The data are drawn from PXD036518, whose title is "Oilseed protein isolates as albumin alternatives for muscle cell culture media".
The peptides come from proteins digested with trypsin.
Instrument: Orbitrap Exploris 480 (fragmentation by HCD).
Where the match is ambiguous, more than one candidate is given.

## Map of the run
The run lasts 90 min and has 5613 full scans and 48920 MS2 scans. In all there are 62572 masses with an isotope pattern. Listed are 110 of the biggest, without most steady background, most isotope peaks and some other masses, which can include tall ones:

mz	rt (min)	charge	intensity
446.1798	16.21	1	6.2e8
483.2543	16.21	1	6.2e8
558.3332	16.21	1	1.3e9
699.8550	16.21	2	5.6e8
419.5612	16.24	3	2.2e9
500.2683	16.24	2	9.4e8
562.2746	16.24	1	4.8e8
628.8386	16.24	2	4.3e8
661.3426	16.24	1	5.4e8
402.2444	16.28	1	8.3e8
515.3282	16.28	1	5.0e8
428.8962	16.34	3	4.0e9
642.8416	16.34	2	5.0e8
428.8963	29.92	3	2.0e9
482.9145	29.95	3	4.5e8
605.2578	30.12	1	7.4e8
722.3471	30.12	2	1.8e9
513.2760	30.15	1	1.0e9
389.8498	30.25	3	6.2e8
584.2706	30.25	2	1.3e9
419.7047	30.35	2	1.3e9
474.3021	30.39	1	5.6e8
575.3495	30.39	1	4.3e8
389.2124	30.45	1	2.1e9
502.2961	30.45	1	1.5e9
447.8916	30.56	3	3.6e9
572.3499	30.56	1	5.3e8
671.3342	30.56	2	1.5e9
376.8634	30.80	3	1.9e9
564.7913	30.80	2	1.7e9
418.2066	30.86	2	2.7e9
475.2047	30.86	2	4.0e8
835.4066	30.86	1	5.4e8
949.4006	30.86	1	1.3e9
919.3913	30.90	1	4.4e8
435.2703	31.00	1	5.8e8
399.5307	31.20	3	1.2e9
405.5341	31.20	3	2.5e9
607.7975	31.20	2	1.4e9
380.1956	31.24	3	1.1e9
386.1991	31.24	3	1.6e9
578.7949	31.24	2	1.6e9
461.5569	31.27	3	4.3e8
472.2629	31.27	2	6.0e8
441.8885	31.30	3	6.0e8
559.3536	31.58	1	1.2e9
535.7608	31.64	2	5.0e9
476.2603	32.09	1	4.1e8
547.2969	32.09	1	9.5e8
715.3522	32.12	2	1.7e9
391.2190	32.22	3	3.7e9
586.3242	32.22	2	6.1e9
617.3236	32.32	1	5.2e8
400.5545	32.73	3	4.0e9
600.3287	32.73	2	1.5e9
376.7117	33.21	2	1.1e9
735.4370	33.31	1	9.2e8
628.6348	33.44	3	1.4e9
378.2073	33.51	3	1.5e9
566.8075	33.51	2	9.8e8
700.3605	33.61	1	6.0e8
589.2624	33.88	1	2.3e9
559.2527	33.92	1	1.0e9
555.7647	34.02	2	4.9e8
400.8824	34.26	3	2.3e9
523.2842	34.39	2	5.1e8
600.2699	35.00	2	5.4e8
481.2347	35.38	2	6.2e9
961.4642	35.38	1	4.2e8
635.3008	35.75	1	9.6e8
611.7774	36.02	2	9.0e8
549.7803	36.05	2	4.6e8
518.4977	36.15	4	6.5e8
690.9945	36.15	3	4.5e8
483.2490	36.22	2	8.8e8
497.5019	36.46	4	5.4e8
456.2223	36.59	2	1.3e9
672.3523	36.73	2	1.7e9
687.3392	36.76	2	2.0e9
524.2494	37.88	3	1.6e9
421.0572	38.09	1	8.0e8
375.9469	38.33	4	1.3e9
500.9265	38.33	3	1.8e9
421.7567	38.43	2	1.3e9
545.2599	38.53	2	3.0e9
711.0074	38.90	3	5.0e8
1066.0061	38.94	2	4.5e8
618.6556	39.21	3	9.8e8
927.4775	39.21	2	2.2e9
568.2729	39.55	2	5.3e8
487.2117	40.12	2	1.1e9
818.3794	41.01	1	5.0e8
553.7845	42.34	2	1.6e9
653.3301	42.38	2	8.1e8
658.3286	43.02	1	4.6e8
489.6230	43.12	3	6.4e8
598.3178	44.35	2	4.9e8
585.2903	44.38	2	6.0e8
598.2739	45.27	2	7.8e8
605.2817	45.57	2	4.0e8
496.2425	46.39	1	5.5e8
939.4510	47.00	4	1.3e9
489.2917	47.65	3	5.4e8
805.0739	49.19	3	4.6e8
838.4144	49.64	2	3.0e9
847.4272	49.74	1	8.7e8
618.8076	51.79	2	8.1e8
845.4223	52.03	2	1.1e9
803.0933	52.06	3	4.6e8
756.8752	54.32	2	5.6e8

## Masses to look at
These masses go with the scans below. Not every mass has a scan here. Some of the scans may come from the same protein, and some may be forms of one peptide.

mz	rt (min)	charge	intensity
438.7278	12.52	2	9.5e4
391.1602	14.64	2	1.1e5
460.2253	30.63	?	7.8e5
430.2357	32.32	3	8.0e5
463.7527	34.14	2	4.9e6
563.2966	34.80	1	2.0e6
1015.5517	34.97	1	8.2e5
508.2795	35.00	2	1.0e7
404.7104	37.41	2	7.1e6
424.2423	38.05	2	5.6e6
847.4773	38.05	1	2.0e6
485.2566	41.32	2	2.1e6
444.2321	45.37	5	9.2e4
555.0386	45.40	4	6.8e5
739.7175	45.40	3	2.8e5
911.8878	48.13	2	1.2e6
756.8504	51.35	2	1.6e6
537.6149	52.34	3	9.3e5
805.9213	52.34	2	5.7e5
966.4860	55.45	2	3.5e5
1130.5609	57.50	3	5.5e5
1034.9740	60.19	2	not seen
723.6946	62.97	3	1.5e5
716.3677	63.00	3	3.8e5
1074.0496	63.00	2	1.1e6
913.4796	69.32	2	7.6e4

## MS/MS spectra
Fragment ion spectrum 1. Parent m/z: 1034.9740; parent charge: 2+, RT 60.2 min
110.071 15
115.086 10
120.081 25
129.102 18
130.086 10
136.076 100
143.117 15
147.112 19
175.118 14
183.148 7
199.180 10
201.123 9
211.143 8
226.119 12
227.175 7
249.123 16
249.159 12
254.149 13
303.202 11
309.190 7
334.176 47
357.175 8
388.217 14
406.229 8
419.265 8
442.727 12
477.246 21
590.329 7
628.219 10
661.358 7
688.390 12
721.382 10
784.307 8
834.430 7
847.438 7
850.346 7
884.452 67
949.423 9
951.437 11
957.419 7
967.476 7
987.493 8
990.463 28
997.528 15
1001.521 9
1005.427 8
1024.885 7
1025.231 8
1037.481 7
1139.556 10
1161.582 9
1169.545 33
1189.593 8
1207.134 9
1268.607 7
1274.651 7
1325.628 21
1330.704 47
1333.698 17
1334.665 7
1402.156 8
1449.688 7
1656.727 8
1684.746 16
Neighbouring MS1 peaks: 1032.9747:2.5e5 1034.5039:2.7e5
Fragment assignments: 147.11 = y1, 303.20 = y3, 721.38 = y7, 951.44 = y9, 1169.55 = y11, 1268.61 = y12, 1325.63 = y13, 1684.75 = y17, 254.15 = b3, 130.09 = y1-17, 784.31 = b9-17, 129.10 = a2, 120.08 = immonium F
Top candidate: VGPMGGNMGVAFDDGVFDGVK
Chance of being right: 90%

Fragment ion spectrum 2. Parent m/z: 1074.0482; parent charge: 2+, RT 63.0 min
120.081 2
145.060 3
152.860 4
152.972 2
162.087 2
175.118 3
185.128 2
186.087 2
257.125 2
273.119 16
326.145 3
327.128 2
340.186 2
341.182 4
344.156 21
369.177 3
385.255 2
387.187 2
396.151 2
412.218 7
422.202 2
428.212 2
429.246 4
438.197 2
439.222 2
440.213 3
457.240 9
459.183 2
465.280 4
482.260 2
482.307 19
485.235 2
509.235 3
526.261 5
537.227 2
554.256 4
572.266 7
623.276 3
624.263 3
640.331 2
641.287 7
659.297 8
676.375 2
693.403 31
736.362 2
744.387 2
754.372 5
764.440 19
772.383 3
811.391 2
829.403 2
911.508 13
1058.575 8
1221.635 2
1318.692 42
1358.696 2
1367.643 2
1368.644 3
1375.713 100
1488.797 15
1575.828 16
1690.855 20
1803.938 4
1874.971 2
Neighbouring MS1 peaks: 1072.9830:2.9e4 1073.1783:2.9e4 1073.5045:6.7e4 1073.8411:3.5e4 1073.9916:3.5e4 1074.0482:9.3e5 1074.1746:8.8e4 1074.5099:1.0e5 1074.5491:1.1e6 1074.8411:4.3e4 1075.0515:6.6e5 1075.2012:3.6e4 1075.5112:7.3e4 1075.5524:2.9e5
Fragment assignments: 175.12 = y1, 385.26 = y3, 482.31 = y4, 693.40 = y6, 764.44 = y7, 911.51 = y8, 1058.58 = y9, 1221.64 = y10, 1318.69 = y11, 1375.71 = y12, 1488.80 = y13, 1575.83 = y14, 1690.86 = y15, 1803.94 = y16, 1874.97 = y17, 145.06 = b2, 273.12 = b3, 344.16 = b4, 457.24 = b5, 572.27 = b6, 659.30 = b7, 772.38 = b8, 829.40 = b9, 465.28 = y4-17, 676.38 = y6-17, 1358.70 = y12-17, 326.15 = b4-18, 327.13 = b4-17, 440.21 = b5-17, 554.26 = b6-18, 641.29 = b7-18, 754.37 = b8-18, 811.39 = b9-18, 429.25 = a5, 744.39 = a8, 185.13 = internal AL, 186.09 = internal GQ, 257.13 = internal GQA, 387.19 = internal ALDS, 428.21 = internal QALD, 120.08 = immonium F
Top candidate: SGQALDSIGPYFFAPNPPLR
Chance of being right: 99%

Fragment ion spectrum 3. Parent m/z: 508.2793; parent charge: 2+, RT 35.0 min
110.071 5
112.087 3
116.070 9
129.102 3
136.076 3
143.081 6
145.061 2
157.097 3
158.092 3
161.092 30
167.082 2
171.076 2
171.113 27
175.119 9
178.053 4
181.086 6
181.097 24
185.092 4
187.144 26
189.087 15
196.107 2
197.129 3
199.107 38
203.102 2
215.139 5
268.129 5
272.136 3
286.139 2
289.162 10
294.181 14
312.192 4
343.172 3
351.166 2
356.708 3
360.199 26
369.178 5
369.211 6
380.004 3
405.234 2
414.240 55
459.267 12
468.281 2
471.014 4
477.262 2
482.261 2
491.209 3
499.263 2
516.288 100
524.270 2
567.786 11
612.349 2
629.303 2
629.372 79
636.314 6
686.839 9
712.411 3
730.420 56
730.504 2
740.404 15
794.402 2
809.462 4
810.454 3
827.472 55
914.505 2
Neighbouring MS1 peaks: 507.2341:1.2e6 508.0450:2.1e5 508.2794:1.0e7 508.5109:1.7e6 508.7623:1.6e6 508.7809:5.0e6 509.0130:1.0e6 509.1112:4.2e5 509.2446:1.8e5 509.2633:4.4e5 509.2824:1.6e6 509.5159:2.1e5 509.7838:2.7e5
Fragment assignments: 175.12 = y1, 289.16 = y3, 360.20 = y4, 459.27 = y5, 516.29 = y6, 629.37 = y7, 730.42 = y8, 827.47 = y9, 414.24 = y9^2, 914.51 = y10, 189.09 = b2, 286.14 = b3, 158.09 = y1-17, 272.14 = y3-17, 343.17 = y4-17, 499.26 = y6-17, 612.35 = y7-17, 712.41 = y8-18, 356.71 = y8-18^2, 809.46 = y9-18, 405.23 = y9-18^2, 171.08 = b2-18, 268.13 = b3-18, 369.18 = b4-18, 482.26 = b5-18, 161.09 = a2, 129.10 = internal GV-28, 157.10 = internal GV, 167.08 = internal SP-18, 171.11 = internal LG, 181.10 = internal PT-18, 185.09 = internal SP, 187.14 = internal TL-28, 197.13 = internal TL-18, 199.11 = internal PT, 215.14 = internal TL, 294.18 = internal PTL-18, 312.19 = internal PTL, 369.21 = internal PTLG, 468.28 = internal PTLGV, 112.09 = immonium R-17
Top candidate: TSPTLGVAGGR
Chance of being right: 99%

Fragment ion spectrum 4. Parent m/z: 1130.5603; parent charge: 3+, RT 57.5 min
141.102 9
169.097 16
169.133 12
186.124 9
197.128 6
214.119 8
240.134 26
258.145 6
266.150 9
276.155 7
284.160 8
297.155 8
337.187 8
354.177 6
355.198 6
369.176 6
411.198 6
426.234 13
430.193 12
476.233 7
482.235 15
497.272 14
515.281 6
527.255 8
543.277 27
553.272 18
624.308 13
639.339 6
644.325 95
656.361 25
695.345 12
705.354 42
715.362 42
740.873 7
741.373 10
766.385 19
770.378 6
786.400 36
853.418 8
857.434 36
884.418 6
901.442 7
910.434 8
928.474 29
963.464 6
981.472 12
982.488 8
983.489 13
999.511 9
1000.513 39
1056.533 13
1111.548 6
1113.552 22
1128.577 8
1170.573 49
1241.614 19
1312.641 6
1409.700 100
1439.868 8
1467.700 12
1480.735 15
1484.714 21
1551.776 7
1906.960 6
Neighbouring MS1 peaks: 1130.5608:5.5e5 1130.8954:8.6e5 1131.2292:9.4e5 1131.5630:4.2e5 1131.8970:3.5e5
Fragment assignments: 276.16 = y2, 476.23 = y4, 644.33 = y6, 715.36 = y7, 786.40 = y8, 857.43 = y9, 928.47 = y10, 999.51 = y11, 1056.53 = y12, 1113.55 = y13, 1170.57 = y14, 1241.61 = y15, 1312.64 = y16, 1409.70 = y17, 705.35 = y17^2, 1480.74 = y18, 740.87 = y18^2, 1551.78 = y19, 214.12 = b2, 430.19 = b4, 543.28 = b5, 656.36 = b6, 901.44 = b8, 1000.51 = b9, 1128.58 = b11, 1484.71 = b17, 258.15 = y2-18, 297.16 = b3-18, 639.34 = b6-17, 770.38 = b7-17, 884.42 = b8-17, 983.49 = b9-17, 1111.55 = b11-17, 1467.70 = b17-17, 186.12 = a2, 515.28 = a5, 141.10 = internal AP-28, 169.10 = internal AP, 169.13 = internal PV-28, 197.13 = internal PV, 240.13 = internal AAP, 266.15 = internal PVS-18, 284.16 = internal PVS, 354.18 = internal PAAGG, 355.20 = internal APVS, 369.18 = internal PAAE, 411.20 = internal PAAGGG, 426.23 = internal PVSAA, 497.27 = internal PVSAAA, 741.37 = y18^2 isotope
Top candidate: NVTDLIMNVGAGGGGGAPVSAAAPAAGGGAAAAAPAAEEK
Chance of being right: 99%

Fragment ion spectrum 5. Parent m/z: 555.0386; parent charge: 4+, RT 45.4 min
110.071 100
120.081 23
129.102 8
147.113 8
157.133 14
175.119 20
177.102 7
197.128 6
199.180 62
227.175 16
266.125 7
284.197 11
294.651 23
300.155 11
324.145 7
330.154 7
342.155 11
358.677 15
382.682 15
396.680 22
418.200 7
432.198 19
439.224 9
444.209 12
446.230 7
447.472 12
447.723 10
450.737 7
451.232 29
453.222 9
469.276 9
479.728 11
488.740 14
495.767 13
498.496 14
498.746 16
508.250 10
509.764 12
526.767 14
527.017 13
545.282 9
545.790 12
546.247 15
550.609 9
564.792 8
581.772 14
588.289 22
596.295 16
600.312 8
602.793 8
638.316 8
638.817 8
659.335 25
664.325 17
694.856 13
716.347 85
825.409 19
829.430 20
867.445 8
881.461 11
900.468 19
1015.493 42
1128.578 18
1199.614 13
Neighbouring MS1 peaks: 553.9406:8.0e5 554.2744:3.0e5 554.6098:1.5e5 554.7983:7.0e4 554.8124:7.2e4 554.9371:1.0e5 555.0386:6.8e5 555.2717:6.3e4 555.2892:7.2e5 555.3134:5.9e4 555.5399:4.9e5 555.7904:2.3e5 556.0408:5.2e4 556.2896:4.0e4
Fragment assignments: 175.12 = y1, 451.23 = y3, 588.29 = y4, 294.65 = y4^2, 716.35 = y6, 358.68 = y6^2, 829.43 = y7, 900.47 = y8, 450.74 = y8^2, 1015.49 = y9, 508.25 = y9^2, 1128.58 = y10, 564.79 = y10^2, 1199.61 = y11, 600.31 = y11^2, 446.23 = y12^3, 825.41 = y16^2, 550.61 = y16^3, 596.30 = y17^3, 664.33 = y19^3, 498.50 = y19^4, 526.77 = y20^4, 227.18 = b2, 284.20 = b3, 881.46 = b9, 509.76 = b10^2, 545.28 = b11^2, 694.86 = b14^2, 199.18 = a2, 266.13 = internal AGH, 300.16 = internal AID, 342.16 = internal GFH, 110.07 = immonium H, 120.08 = immonium F, 498.75 = y19^4 isotope, 527.02 = y20^4 isotope
Top candidate: LLGFHGQAGHAIDAIGAHFER
Chance of being right: 99%

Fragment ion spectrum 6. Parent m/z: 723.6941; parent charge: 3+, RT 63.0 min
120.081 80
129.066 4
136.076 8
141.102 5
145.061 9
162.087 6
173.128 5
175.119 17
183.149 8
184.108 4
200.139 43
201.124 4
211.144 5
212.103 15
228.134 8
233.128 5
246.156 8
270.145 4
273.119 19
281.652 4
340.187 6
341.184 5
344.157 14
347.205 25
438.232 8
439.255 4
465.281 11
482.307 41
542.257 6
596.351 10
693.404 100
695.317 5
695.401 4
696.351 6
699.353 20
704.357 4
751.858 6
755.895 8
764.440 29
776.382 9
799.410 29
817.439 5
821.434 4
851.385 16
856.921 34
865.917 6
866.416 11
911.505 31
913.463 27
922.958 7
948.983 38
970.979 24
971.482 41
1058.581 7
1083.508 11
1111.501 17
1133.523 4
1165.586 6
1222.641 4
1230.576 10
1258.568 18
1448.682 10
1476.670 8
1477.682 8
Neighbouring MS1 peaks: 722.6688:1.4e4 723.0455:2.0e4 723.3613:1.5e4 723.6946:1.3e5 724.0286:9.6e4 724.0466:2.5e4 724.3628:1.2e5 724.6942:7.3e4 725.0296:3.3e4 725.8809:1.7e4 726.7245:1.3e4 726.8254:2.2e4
Fragment assignments: -
Top candidate: no peptide assigned

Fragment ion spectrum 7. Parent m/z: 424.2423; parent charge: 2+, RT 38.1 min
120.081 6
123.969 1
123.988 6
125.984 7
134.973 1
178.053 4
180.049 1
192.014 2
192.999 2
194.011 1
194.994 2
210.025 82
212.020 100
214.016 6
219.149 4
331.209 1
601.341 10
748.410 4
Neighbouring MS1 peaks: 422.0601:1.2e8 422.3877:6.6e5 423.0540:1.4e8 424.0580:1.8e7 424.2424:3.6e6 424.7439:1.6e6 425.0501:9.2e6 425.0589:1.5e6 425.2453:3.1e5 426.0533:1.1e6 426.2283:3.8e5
Fragment assignments: 331.21 = y3, 601.34 = y6, 748.41 = y7, 219.15 = a2, 120.08 = immonium F
Top candidate: VFGNVVGR
Chance of being right: 90%

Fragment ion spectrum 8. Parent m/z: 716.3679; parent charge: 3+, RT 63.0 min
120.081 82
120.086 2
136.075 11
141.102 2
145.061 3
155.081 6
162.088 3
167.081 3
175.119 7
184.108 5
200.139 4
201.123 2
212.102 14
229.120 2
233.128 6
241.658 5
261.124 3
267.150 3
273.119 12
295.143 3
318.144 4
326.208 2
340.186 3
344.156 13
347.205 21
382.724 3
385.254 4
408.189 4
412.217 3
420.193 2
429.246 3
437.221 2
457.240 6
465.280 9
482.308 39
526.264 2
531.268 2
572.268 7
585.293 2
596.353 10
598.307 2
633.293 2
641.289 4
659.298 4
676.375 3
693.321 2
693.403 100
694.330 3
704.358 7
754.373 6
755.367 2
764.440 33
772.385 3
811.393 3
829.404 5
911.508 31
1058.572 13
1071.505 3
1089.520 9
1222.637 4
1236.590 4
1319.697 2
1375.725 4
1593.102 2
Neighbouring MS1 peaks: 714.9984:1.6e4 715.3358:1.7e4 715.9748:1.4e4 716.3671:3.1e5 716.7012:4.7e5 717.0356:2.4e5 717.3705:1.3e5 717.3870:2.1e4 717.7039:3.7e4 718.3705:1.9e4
Same neutral mass as scan 2, in a different charge state and at about the same time. Recurring here: that scan's y1, y3, y4, y6, y7, y8, y9 and y12.
Fragment assignments: 175.12 = y1, 385.25 = y3, 482.31 = y4, 241.66 = y4^2, 596.35 = y5, 693.40 = y6, 347.21 = y6^2, 764.44 = y7, 382.72 = y7^2, 911.51 = y8, 1058.57 = y9, 1375.73 = y12, 145.06 = b2, 273.12 = b3, 344.16 = b4, 457.24 = b5, 572.27 = b6, 659.30 = b7, 772.39 = b8, 829.40 = b9, 1089.52 = b11, 1236.59 = b12, 465.28 = y4-17, 676.38 = y6-17, 641.29 = b7-18, 754.37 = b8-18, 811.39 = b9-18, 1071.51 = b11-18, 429.25 = a5, 155.08 = internal GP, 184.11 = internal PN-28, 201.12 = internal SI, 212.10 = internal PN, 229.12 = internal LD, 233.13 = internal PY-28, 261.12 = internal PY, 267.15 = internal FF-28, 295.14 = internal FF, 318.14 = internal GPY, 408.19 = internal PYF, 120.08 = immonium F, 136.08 = immonium Y
Top candidate: SGQALDSIGPYFFAPNPPLR
Chance of being right: 99%

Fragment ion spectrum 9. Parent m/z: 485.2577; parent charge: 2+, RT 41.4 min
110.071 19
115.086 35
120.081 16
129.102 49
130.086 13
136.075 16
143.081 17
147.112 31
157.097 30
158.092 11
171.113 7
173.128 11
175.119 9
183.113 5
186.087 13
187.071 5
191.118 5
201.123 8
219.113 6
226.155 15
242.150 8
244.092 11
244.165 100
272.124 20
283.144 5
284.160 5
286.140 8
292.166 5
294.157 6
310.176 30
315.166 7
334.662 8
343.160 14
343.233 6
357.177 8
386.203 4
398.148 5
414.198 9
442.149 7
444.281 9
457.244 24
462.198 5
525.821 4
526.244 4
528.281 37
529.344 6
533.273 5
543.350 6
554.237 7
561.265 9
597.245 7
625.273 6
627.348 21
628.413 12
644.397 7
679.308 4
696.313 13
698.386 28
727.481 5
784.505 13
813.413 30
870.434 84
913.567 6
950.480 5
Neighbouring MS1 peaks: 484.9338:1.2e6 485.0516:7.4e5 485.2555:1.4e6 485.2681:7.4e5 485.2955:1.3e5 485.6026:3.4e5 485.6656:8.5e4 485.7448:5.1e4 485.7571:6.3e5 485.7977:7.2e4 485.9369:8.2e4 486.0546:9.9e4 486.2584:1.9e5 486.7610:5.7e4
Fragment assignments: 147.11 = y1, 310.18 = y2, 457.24 = y3, 528.28 = y4, 627.35 = y5, 698.39 = y6, 813.41 = y7, 870.43 = y8, 157.10 = b2, 272.12 = b3, 343.16 = b4, 130.09 = y1-17, 292.17 = y2-18, 129.10 = a2, 315.17 = a4, 171.11 = internal AV, 187.07 = internal DA, 191.12 = internal AF-28, 219.11 = internal AF, 242.15 = internal AVA, 244.09 = internal GDA, 286.14 = internal DAV, 357.18 = internal DAVA, 120.08 = immonium F, 136.08 = immonium Y
Top candidate: VGDAVAFYK
Chance of being right: 99%
Likely interfering peptide: AAMEHGVLTVTVPK (3+, m/z 484.93): 143.08 = b2, 244.17 = y2, 343.23 = y3, 444.28 = y4, 543.35 = y5, 597.25 = b6, 644.40 = y6, 696.31 = b7, 913.57 = y9

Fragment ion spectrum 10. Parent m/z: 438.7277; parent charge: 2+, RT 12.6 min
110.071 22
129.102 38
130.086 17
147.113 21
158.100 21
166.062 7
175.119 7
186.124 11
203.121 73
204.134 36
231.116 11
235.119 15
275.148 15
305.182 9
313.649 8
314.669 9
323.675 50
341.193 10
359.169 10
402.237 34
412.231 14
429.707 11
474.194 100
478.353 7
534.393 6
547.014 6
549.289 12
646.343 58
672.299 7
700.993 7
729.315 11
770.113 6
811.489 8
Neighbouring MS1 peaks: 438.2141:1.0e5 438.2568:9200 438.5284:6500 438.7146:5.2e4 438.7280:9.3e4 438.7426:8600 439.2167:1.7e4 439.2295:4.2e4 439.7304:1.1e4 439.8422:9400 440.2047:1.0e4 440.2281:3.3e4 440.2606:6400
Fragment assignments: 147.11 = y1, 204.13 = y2, 341.19 = y3, 412.23 = y4, 549.29 = y5, 275.15 = y5^2, 646.34 = y6, 323.68 = y6^2, 231.12 = b2, 129.10 = y1-18, 130.09 = y1-17, 186.12 = y2-18, 203.12 = a2, 235.12 = internal PH, 110.07 = immonium H
Top candidate: MVPHAHGK
Chance of being right: 99%
Likely interfering peptide: SRDDPTGK (2+, m/z 438.21): 305.18 = y3, 359.17 = b3, 402.24 = y4, 474.19 = b4, 672.30 = b6, 729.32 = b7

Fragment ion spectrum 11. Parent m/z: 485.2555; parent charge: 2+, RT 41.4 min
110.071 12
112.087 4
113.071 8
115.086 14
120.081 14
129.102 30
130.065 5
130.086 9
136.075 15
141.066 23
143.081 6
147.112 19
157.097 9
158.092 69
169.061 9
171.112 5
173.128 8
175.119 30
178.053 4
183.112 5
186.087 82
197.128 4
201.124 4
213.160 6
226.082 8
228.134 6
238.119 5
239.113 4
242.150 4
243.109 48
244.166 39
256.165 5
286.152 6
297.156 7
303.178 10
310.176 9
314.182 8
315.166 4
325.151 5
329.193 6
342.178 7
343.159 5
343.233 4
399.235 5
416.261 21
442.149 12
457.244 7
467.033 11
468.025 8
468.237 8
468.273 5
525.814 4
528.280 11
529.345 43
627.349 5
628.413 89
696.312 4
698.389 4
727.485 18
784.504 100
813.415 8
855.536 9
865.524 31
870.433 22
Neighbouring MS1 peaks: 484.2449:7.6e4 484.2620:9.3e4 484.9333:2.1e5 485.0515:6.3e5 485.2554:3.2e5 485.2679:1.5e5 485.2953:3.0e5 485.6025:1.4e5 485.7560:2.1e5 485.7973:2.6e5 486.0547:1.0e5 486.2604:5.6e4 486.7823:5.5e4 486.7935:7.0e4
Same precursor as scan 9 and at about the same time. Recurring here: that scan's y1, y2, y3, y4, y5, y6, y7 and y8.
Fragment assignments: 147.11 = y1, 310.18 = y2, 457.24 = y3, 528.28 = y4, 627.35 = y5, 314.18 = y5^2, 698.39 = y6, 813.42 = y7, 870.43 = y8, 157.10 = b2, 343.16 = b4, 130.09 = y1-17, 325.15 = b4-18, 129.10 = a2, 315.17 = a4, 120.08 = immonium F, 136.08 = immonium Y
Top candidate: VGDAVAFYK
Chance of being right: 99%

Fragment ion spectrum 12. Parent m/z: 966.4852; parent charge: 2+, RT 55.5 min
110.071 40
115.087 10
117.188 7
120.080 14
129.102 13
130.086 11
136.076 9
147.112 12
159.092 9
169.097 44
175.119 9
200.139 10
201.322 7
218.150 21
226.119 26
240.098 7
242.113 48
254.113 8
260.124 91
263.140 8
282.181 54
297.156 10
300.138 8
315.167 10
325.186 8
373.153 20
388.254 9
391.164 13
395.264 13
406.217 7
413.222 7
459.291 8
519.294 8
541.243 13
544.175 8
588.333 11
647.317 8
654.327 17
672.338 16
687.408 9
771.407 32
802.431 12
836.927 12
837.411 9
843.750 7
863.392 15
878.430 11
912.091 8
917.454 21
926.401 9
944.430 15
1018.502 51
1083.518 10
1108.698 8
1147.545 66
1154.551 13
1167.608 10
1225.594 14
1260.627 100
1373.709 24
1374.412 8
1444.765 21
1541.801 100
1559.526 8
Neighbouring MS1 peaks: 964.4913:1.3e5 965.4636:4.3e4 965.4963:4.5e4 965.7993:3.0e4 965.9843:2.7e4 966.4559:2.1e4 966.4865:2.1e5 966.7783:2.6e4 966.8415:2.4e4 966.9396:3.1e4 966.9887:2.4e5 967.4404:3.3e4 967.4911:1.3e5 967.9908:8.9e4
Fragment assignments: 147.11 = y1, 218.15 = y2, 388.25 = y4, 459.29 = y5, 588.33 = y6, 687.41 = y7, 802.43 = y8, 917.45 = y9, 1018.50 = y10, 1147.55 = y11, 1260.63 = y12, 1373.71 = y13, 1444.77 = y14, 1541.80 = y15, 771.41 = y15^2, 836.93 = y16^2, 260.12 = b3, 391.16 = b4, 672.34 = b7, 129.10 = y1-18, 130.09 = y1-17, 200.14 = y2-18, 242.11 = b3-18, 373.15 = b4-18, 541.24 = b6-18, 654.33 = b7-18, 169.10 = internal PA, 282.18 = internal PAI, 300.14 = internal MPA, 395.26 = internal PAIL, 413.22 = internal MPAI
Top candidate: TGTMPAILETDDVEAAVAK
Chance of being right: 99%

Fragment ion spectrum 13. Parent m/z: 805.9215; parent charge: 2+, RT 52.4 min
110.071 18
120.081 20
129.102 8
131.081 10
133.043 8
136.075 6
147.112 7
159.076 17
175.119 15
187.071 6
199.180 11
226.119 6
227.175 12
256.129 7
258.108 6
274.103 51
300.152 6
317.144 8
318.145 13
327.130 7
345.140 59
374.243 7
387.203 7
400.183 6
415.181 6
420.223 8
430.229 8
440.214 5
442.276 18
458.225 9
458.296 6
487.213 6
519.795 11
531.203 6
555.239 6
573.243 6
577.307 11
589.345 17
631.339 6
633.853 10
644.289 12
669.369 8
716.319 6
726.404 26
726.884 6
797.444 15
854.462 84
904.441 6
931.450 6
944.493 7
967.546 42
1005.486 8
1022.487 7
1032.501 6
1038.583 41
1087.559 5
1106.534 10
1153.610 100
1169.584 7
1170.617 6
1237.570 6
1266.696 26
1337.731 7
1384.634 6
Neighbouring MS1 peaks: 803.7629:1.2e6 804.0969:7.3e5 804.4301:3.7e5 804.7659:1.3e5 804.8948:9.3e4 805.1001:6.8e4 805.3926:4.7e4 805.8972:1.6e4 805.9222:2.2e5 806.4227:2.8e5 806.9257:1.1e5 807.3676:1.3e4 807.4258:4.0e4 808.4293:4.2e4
Fragment assignments: 175.12 = y1, 442.28 = y4, 589.35 = y5, 726.40 = y6, 797.44 = y7, 854.46 = y8, 967.55 = y9, 1038.58 = y10, 519.80 = y10^2, 1153.61 = y11, 577.31 = y11^2, 1266.70 = y12, 633.85 = y12^2, 1337.73 = y13, 669.37 = y13^2, 726.88 = y14^2, 159.08 = b2, 274.10 = b3, 345.14 = b4, 458.23 = b5, 644.29 = b7, 1022.49 = b11, 327.13 = b4-18, 440.21 = b5-18, 555.24 = b6-18, 131.08 = a2, 317.14 = a4, 430.23 = a5, 187.07 = internal AD, 258.11 = internal ADA, 415.18 = internal DAID, 110.07 = immonium H, 120.08 = immonium F
Top candidate: SADAIDALGAHFGPLR
Chance of being right: 99%

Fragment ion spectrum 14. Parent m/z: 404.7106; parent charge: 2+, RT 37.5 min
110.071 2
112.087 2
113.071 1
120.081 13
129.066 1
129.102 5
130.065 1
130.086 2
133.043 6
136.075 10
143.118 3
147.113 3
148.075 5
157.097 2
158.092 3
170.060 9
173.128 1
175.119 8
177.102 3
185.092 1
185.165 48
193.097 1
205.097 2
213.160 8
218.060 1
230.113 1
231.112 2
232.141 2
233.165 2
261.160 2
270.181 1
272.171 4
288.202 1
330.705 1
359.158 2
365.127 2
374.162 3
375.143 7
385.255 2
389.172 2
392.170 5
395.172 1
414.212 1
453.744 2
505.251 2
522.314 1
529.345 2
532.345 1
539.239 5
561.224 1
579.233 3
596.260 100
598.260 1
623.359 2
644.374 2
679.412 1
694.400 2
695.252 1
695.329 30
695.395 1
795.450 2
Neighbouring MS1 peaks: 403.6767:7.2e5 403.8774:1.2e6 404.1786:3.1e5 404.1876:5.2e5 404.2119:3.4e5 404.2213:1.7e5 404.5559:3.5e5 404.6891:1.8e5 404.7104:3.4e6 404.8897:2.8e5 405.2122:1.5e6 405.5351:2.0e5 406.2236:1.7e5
Fragment assignments: 175.12 = y1, 232.14 = y2, 392.17 = y3, 539.24 = y4, 596.26 = y5, 695.33 = y6, 213.16 = b2, 270.18 = b3, 158.09 = y1-17, 374.16 = y3-18, 375.14 = y3-17, 579.23 = y5-17, 185.17 = a2, 129.10 = internal VG-28, 157.10 = internal VG, 177.10 = internal GF-28, 205.10 = internal GF, 218.06 = internal C[+57.0215]G, 365.13 = internal GFC[+57.0215], 112.09 = immonium R-17, 120.08 = immonium F, 133.04 = immonium C(cam)
Top candidate: IVGFC[+57.0215]GR
Chance of being right: 75%
Alternatives: LVGFC[+57.0215]GR [20%]

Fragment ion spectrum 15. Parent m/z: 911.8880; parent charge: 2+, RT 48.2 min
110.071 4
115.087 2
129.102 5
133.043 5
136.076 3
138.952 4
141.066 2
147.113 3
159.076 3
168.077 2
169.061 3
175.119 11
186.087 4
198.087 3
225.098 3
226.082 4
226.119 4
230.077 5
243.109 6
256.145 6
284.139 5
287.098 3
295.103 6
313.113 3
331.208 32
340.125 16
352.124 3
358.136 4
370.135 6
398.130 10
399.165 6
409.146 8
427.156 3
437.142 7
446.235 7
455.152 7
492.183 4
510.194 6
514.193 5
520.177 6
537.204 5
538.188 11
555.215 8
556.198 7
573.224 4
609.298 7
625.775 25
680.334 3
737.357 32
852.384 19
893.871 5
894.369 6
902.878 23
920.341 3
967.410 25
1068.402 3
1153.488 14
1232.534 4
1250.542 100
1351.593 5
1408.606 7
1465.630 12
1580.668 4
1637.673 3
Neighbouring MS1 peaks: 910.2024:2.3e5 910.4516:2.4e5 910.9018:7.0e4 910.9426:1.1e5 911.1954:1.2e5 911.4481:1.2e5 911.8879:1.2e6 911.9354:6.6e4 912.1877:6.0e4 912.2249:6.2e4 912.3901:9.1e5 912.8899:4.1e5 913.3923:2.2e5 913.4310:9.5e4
Fragment assignments: 175.12 = y1, 331.21 = y3, 446.24 = y4, 609.30 = y5, 680.33 = y6, 737.36 = y7, 852.38 = y8, 967.41 = y9, 1153.49 = y10, 1250.54 = y11, 625.78 = y11^2, 1351.59 = y12, 1408.61 = y13, 1465.63 = y14, 1580.67 = y15, 1637.67 = y16, 186.09 = b2, 243.11 = b3, 358.14 = b4, 573.22 = b7, 1232.53 = y11-18, 168.08 = b2-18, 169.06 = b2-17, 225.10 = b3-18, 226.08 = b3-17, 340.13 = b4-18, 398.13 = b5-17, 455.15 = b6-17, 555.22 = b7-18, 556.20 = b7-17, 1068.40 = b11-18, 902.88 = prec-18^2, 141.07 = internal GT-18, 159.08 = internal GT, 230.08 = internal GGN[+0.9840], 256.15 = internal PW-28, 284.14 = internal PW, 287.10 = internal GGN[+0.9840]G, 399.17 = internal PWD, 514.19 = internal PWDD, 136.08 = immonium Y
Top candidate: QGGN[+0.9840]GGTPWDDGAYDGVR
Chance of being right: 99%

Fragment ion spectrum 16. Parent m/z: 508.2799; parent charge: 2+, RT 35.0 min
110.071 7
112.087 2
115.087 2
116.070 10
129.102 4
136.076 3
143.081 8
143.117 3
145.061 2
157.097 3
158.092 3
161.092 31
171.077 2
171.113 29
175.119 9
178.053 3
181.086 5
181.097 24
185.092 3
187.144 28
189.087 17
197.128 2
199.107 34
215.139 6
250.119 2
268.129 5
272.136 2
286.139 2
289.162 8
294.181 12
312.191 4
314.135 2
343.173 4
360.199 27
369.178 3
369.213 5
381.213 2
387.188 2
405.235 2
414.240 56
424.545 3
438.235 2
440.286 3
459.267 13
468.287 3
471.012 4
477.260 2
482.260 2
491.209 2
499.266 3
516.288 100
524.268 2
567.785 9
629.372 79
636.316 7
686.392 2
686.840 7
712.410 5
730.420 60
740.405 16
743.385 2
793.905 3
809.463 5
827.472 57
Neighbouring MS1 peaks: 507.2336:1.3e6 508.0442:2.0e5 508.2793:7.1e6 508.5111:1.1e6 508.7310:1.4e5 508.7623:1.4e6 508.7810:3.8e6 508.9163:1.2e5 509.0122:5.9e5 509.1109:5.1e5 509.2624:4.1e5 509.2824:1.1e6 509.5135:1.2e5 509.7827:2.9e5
Same precursor as scan 3 and at about the same time. The peaks in common include scan 3's y3, y4, y5, y6, y7, y8, y9 and y9^2.
Fragment assignments: 175.12 = y1, 289.16 = y3, 360.20 = y4, 459.27 = y5, 516.29 = y6, 629.37 = y7, 730.42 = y8, 827.47 = y9, 414.24 = y9^2, 189.09 = b2, 286.14 = b3, 387.19 = b4, 158.09 = y1-17, 272.14 = y3-17, 343.17 = y4-17, 712.41 = y8-18, 809.46 = y9-18, 405.24 = y9-18^2, 171.08 = b2-18, 268.13 = b3-18, 369.18 = b4-18, 482.26 = b5-18, 161.09 = a2, 129.10 = internal GV-28, 143.12 = internal LG-28, 157.10 = internal GV, 171.11 = internal LG, 181.10 = internal PT-18, 185.09 = internal SP, 187.14 = internal TL-28, 197.13 = internal TL-18, 199.11 = internal PT, 215.14 = internal TL, 294.18 = internal PTL-18, 312.19 = internal PTL, 369.21 = internal PTLG, 112.09 = immonium R-17
Top candidate: TSPTLGVAGGR
Chance of being right: 99%

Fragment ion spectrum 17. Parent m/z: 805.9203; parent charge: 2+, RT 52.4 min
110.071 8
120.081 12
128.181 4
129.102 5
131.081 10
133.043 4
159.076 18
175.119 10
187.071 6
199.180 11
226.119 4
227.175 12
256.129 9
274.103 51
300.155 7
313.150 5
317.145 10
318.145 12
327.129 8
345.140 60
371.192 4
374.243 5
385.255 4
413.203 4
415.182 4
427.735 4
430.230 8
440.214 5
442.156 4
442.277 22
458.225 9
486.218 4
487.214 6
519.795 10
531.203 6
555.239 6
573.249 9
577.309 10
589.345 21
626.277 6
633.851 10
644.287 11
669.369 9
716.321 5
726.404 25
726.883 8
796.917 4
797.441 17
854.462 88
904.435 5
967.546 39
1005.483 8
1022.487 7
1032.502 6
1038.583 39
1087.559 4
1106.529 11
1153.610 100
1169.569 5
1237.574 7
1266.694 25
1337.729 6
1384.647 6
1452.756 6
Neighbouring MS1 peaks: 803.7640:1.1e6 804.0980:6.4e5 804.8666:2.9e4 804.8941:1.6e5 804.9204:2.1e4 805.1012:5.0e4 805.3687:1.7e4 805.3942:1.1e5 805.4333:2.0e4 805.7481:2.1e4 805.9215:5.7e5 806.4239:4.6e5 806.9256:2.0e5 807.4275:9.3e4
Same precursor as scan 13 and at about the same time. The peaks in common include that scan's y10^2, y11, y11^2, y12, y12^2, y13, y13^2 and y14^2.
Fragment assignments: 175.12 = y1, 385.26 = y3, 442.28 = y4, 589.35 = y5, 726.40 = y6, 797.44 = y7, 854.46 = y8, 427.74 = y8^2, 967.55 = y9, 1038.58 = y10, 519.80 = y10^2, 1153.61 = y11, 577.31 = y11^2, 1266.69 = y12, 633.85 = y12^2, 1337.73 = y13, 669.37 = y13^2, 1452.76 = y14, 726.88 = y14^2, 159.08 = b2, 274.10 = b3, 345.14 = b4, 458.23 = b5, 573.25 = b6, 644.29 = b7, 1022.49 = b11, 327.13 = b4-18, 440.21 = b5-18, 555.24 = b6-18, 626.28 = b7-18, 131.08 = a2, 317.15 = a4, 430.23 = a5, 796.92 = prec-18^2, 187.07 = internal AD, 300.16 = internal DAI, 371.19 = internal ADAI, 415.18 = internal DAID, 110.07 = immonium H, 120.08 = immonium F
Top candidate: SADAIDALGAHFGPLR
Chance of being right: 99%

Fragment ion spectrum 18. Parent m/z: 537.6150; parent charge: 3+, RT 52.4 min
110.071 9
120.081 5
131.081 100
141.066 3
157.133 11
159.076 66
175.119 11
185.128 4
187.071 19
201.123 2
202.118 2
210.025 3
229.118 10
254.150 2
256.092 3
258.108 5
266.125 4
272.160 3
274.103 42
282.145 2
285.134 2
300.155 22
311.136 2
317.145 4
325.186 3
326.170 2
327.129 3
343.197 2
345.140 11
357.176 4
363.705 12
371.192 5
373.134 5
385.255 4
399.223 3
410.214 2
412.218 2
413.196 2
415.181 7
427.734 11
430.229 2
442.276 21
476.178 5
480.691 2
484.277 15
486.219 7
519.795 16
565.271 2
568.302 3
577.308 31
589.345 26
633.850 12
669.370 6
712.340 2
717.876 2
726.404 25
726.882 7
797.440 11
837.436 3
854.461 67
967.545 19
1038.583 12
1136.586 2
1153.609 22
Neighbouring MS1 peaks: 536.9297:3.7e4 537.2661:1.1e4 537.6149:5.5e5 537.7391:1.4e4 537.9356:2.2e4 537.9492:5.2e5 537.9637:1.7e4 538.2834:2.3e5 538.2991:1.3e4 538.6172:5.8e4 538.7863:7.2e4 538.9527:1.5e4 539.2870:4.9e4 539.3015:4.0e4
The same neutral mass as scan 17, in a different charge state and at about the same time. Shared peaks include scan 17's y9, y10, y10^2, y11, y11^2, y12^2, y13^2 and y14^2.
Fragment assignments: 175.12 = y1, 385.26 = y3, 442.28 = y4, 589.35 = y5, 726.40 = y6, 363.71 = y6^2, 797.44 = y7, 399.22 = y7^2, 854.46 = y8, 427.73 = y8^2, 967.55 = y9, 484.28 = y9^2, 1038.58 = y10, 519.80 = y10^2, 1153.61 = y11, 577.31 = y11^2, 633.85 = y12^2, 669.37 = y13^2, 726.88 = y14^2, 159.08 = b2, 274.10 = b3, 345.14 = b4, 837.44 = y8-17, 1136.59 = y11-17, 568.30 = y11-18^2, 717.88 = y14-18^2, 141.07 = b2-18, 256.09 = b3-18, 327.13 = b4-18, 131.08 = a2, 317.15 = a4, 157.13 = internal AI-28, 185.13 = internal AI, 187.07 = internal AD, 201.12 = internal ID-28, 229.12 = internal ID, 258.11 = internal ADA, 266.13 = internal GAH, 285.13 = internal HF, 300.16 = internal DAI, 357.18 = internal DALG, 371.19 = internal ADAI, 415.18 = internal DAID, 110.07 = immonium H, 120.08 = immonium F
Top candidate: SADAIDALGAHFGPLR
Chance of being right: 99%

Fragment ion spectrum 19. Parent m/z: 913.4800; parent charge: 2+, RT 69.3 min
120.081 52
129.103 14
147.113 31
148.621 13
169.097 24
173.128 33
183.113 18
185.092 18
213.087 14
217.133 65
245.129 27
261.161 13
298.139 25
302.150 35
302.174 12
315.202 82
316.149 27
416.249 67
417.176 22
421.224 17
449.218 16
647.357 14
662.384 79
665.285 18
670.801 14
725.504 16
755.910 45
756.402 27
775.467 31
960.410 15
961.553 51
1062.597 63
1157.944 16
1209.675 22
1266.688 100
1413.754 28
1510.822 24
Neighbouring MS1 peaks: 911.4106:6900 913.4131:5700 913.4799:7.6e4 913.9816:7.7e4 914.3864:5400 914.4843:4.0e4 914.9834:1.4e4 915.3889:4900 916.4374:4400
Fragment assignments: 147.11 = y1, 315.20 = y3, 416.25 = y4, 662.38 = y6, 775.47 = y7, 961.55 = y8, 1062.60 = y9, 1209.68 = y10, 1266.69 = y11, 1413.75 = y12, 1510.82 = y13, 755.91 = y13^2, 316.15 = b3, 129.10 = y1-18, 183.11 = b2-18, 298.14 = b3-18, 173.13 = a2, 169.10 = internal PA, 185.09 = internal DP-28, 213.09 = internal DP, 217.13 = internal PF-28, 245.13 = internal PF, 261.16 = internal IF, 302.15 = internal PFG, 417.18 = internal DPFG, 449.22 = internal PFGF, 120.08 = immonium F
Top candidate: VTDPFGFTWIFVTPAK
Chance of being right: 99%

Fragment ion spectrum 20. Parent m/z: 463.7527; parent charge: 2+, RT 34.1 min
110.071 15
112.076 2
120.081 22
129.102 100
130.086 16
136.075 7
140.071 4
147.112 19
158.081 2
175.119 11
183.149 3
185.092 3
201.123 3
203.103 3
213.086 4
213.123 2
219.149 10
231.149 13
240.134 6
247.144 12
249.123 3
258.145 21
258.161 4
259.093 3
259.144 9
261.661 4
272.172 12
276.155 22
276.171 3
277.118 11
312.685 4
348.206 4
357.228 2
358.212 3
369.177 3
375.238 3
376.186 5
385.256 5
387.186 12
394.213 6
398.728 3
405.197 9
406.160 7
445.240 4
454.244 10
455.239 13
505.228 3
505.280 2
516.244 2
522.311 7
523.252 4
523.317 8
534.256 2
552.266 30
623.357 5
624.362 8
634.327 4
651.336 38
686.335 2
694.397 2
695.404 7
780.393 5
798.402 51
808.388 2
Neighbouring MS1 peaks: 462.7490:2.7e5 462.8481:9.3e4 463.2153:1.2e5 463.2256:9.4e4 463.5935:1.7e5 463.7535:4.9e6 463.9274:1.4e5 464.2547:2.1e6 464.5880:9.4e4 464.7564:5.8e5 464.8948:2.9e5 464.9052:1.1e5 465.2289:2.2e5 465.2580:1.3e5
Fragment assignments: 147.11 = y1, 276.16 = y2, 405.20 = y3, 552.27 = y4, 651.34 = y5, 798.40 = y6, 276.17 = b2, 375.24 = b3, 522.31 = b4, 780.39 = b6, 129.10 = y1-18, 130.09 = y1-17, 258.15 = y2-18, 387.19 = y3-18, 534.26 = y4-18, 258.16 = b2-18, 259.14 = b2-17, 357.23 = b3-18, 358.21 = b3-17, 505.28 = b4-17, 634.33 = b5-17, 455.24 = prec-17^2, 219.15 = internal FV-28, 247.14 = internal FV, 249.12 = internal FE-28, 259.09 = internal EE, 277.12 = internal FE, 376.19 = internal VFE, 394.21 = internal FVF, 406.16 = internal FEE, 505.23 = internal VFEE, 523.25 = internal FVFE, 120.08 = immonium F
Top candidate: KFVFEEK
Chance of being right: 99%

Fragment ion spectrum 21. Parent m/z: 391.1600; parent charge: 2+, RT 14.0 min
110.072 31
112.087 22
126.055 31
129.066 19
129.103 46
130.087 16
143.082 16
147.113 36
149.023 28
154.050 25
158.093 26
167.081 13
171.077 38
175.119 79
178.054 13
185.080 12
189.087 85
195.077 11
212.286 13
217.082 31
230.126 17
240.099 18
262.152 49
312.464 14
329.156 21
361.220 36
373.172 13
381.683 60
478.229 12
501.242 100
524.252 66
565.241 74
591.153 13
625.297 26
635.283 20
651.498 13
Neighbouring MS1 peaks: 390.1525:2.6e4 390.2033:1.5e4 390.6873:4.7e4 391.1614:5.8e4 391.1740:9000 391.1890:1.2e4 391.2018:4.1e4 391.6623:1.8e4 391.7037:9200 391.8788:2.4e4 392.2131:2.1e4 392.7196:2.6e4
Fragment assignments: -
Top candidate: no confident match

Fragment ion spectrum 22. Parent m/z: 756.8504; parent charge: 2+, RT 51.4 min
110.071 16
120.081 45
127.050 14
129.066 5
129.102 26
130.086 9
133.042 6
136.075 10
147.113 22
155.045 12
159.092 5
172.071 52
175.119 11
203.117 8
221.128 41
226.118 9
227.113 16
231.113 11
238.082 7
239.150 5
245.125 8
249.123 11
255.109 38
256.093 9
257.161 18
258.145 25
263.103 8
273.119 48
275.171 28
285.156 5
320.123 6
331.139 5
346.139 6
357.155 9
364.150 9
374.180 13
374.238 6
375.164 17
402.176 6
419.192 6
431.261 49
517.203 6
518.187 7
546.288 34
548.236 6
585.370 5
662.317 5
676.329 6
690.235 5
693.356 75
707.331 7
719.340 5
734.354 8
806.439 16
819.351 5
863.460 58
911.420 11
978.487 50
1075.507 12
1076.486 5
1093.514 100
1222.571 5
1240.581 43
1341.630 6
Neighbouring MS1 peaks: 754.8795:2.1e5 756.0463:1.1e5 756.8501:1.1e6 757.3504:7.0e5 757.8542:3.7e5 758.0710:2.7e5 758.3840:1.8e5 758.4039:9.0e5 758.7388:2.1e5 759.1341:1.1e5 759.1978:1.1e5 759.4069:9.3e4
Fragment assignments: 147.11 = y1, 275.17 = y2, 374.24 = y3, 431.26 = y4, 546.29 = y5, 693.36 = y6, 806.44 = y7, 863.46 = y8, 978.49 = y9, 1093.51 = y10, 1240.58 = y11, 1341.63 = y12, 172.07 = b2, 273.12 = b3, 129.10 = y1-18, 130.09 = y1-17, 257.16 = y2-18, 258.15 = y2-17, 676.33 = y6-17, 1075.51 = y10-18, 1076.49 = y10-17, 1222.57 = y11-18, 662.32 = y12-18^2, 719.34 = y13-18^2, 155.05 = b2-17, 255.11 = b3-18, 256.09 = b3-17, 402.18 = b4-18, 517.20 = b5-18, 518.19 = b5-17, 690.24 = b7-17, 245.13 = a3, 221.13 = internal TF-28, 231.11 = internal TF-18, 249.12 = internal TF, 263.10 = internal FD, 285.16 = internal GVQ, 320.12 = internal FDG, 346.14 = internal TFD-18, 364.15 = internal TFD, 419.19 = internal FDGV, 120.08 = immonium F
Top candidate: GNTFDDGIFDGVQK
Chance of being right: 99%

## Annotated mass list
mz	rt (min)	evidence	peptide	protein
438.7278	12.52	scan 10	MVPHAHGK	Jacalin-type lectin domain-containing protein (A0ABQ8BR02)
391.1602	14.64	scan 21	unlabelled	-
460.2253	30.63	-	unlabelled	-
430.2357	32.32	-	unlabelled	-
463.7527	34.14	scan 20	KFVFEEK	Jacalin-type lectin domain-containing protein (A0ABQ8BR02)
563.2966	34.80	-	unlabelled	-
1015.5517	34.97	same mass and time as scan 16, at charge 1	TSPTLGVAGGR	Jacalin-type lectin domain-containing protein (A0ABQ8BR02)
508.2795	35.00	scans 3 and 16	TSPTLGVAGGR	Jacalin-type lectin domain-containing protein (A0ABQ8BR02)
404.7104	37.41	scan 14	IVGFC[+57.0215]GR (I or L uncertain)	Jacalin-type lectin domain-containing protein (A0ABQ8BR02)
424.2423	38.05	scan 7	VFGNVVGR	Jacalin-type lectin domain-containing protein (A0ABQ8BR02)
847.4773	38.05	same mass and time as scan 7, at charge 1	VFGNVVGR	Jacalin-type lectin domain-containing protein (A0ABQ8BR02)
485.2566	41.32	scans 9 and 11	VGDAVAFYK	hypothetical protein (A0A816NKH0)
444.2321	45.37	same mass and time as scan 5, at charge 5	LLGFHGQAGHAIDAIGAHFER	Jacalin-type lectin domain-containing protein (A0ABQ8BR02)
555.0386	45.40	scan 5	LLGFHGQAGHAIDAIGAHFER	Jacalin-type lectin domain-containing protein (A0ABQ8BR02)
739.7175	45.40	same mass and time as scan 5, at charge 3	LLGFHGQAGHAIDAIGAHFER	Jacalin-type lectin domain-containing protein (A0ABQ8BR02)
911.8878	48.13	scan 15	QGGN[+0.9840]GGTPWDDGAYDGVR	Jacalin-type lectin domain-containing protein (A0ABQ8BR02)
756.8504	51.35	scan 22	GNTFDDGIFDGVQK	Jacalin-type lectin domain-containing protein (A0ABQ8BR02)
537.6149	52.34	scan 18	SADAIDALGAHFGPLR	Jacalin-type lectin domain-containing protein (A0ABQ8BR02)
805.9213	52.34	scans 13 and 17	SADAIDALGAHFGPLR	Jacalin-type lectin domain-containing protein (A0ABQ8BR02)
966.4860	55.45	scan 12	TGTMPAILETDDVEAAVAK	hypothetical protein (A0A816NKH0)
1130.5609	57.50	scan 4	NVTDLIMNVGAGGGGGAPVSAAAPAAGGGAAAAAPAAEEK	60S acidic ribosomal protein P1 (A0ABQ8BKN7)
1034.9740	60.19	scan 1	VGPMGGNMGVAFDDGVFDGVK	a variant or close relative of Jacalin-type lectin domain-containing protein (A0ABQ8BR02)
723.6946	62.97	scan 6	unlabelled	-
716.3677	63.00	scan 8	SGQALDSIGPYFFAPNPPLR	Jacalin-type lectin domain-containing protein (A0ABQ8BR02)
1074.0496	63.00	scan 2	SGQALDSIGPYFFAPNPPLR	Jacalin-type lectin domain-containing protein (A0ABQ8BR02)
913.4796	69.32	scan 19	VTDPFGFTWIFVTPAK	hypothetical protein (A0A816NKH0)

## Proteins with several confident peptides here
- Scans 1, 2, 3, 5, 7, 8, 10, 13, 14, 15, 16, 17, 18, 20 and 22: 11 peptides of Jacalin-type lectin domain-containing protein (HID58_038433, A0ABQ8BR02) or of its close relatives.
- Scans 9, 11, 12 and 19: 3 peptides of hypothetical protein (DARMORV10_A09P04540.1, A0A816NKH0). These scans cover residues 36-44, 98-116 and 137-152 of its 162 residues.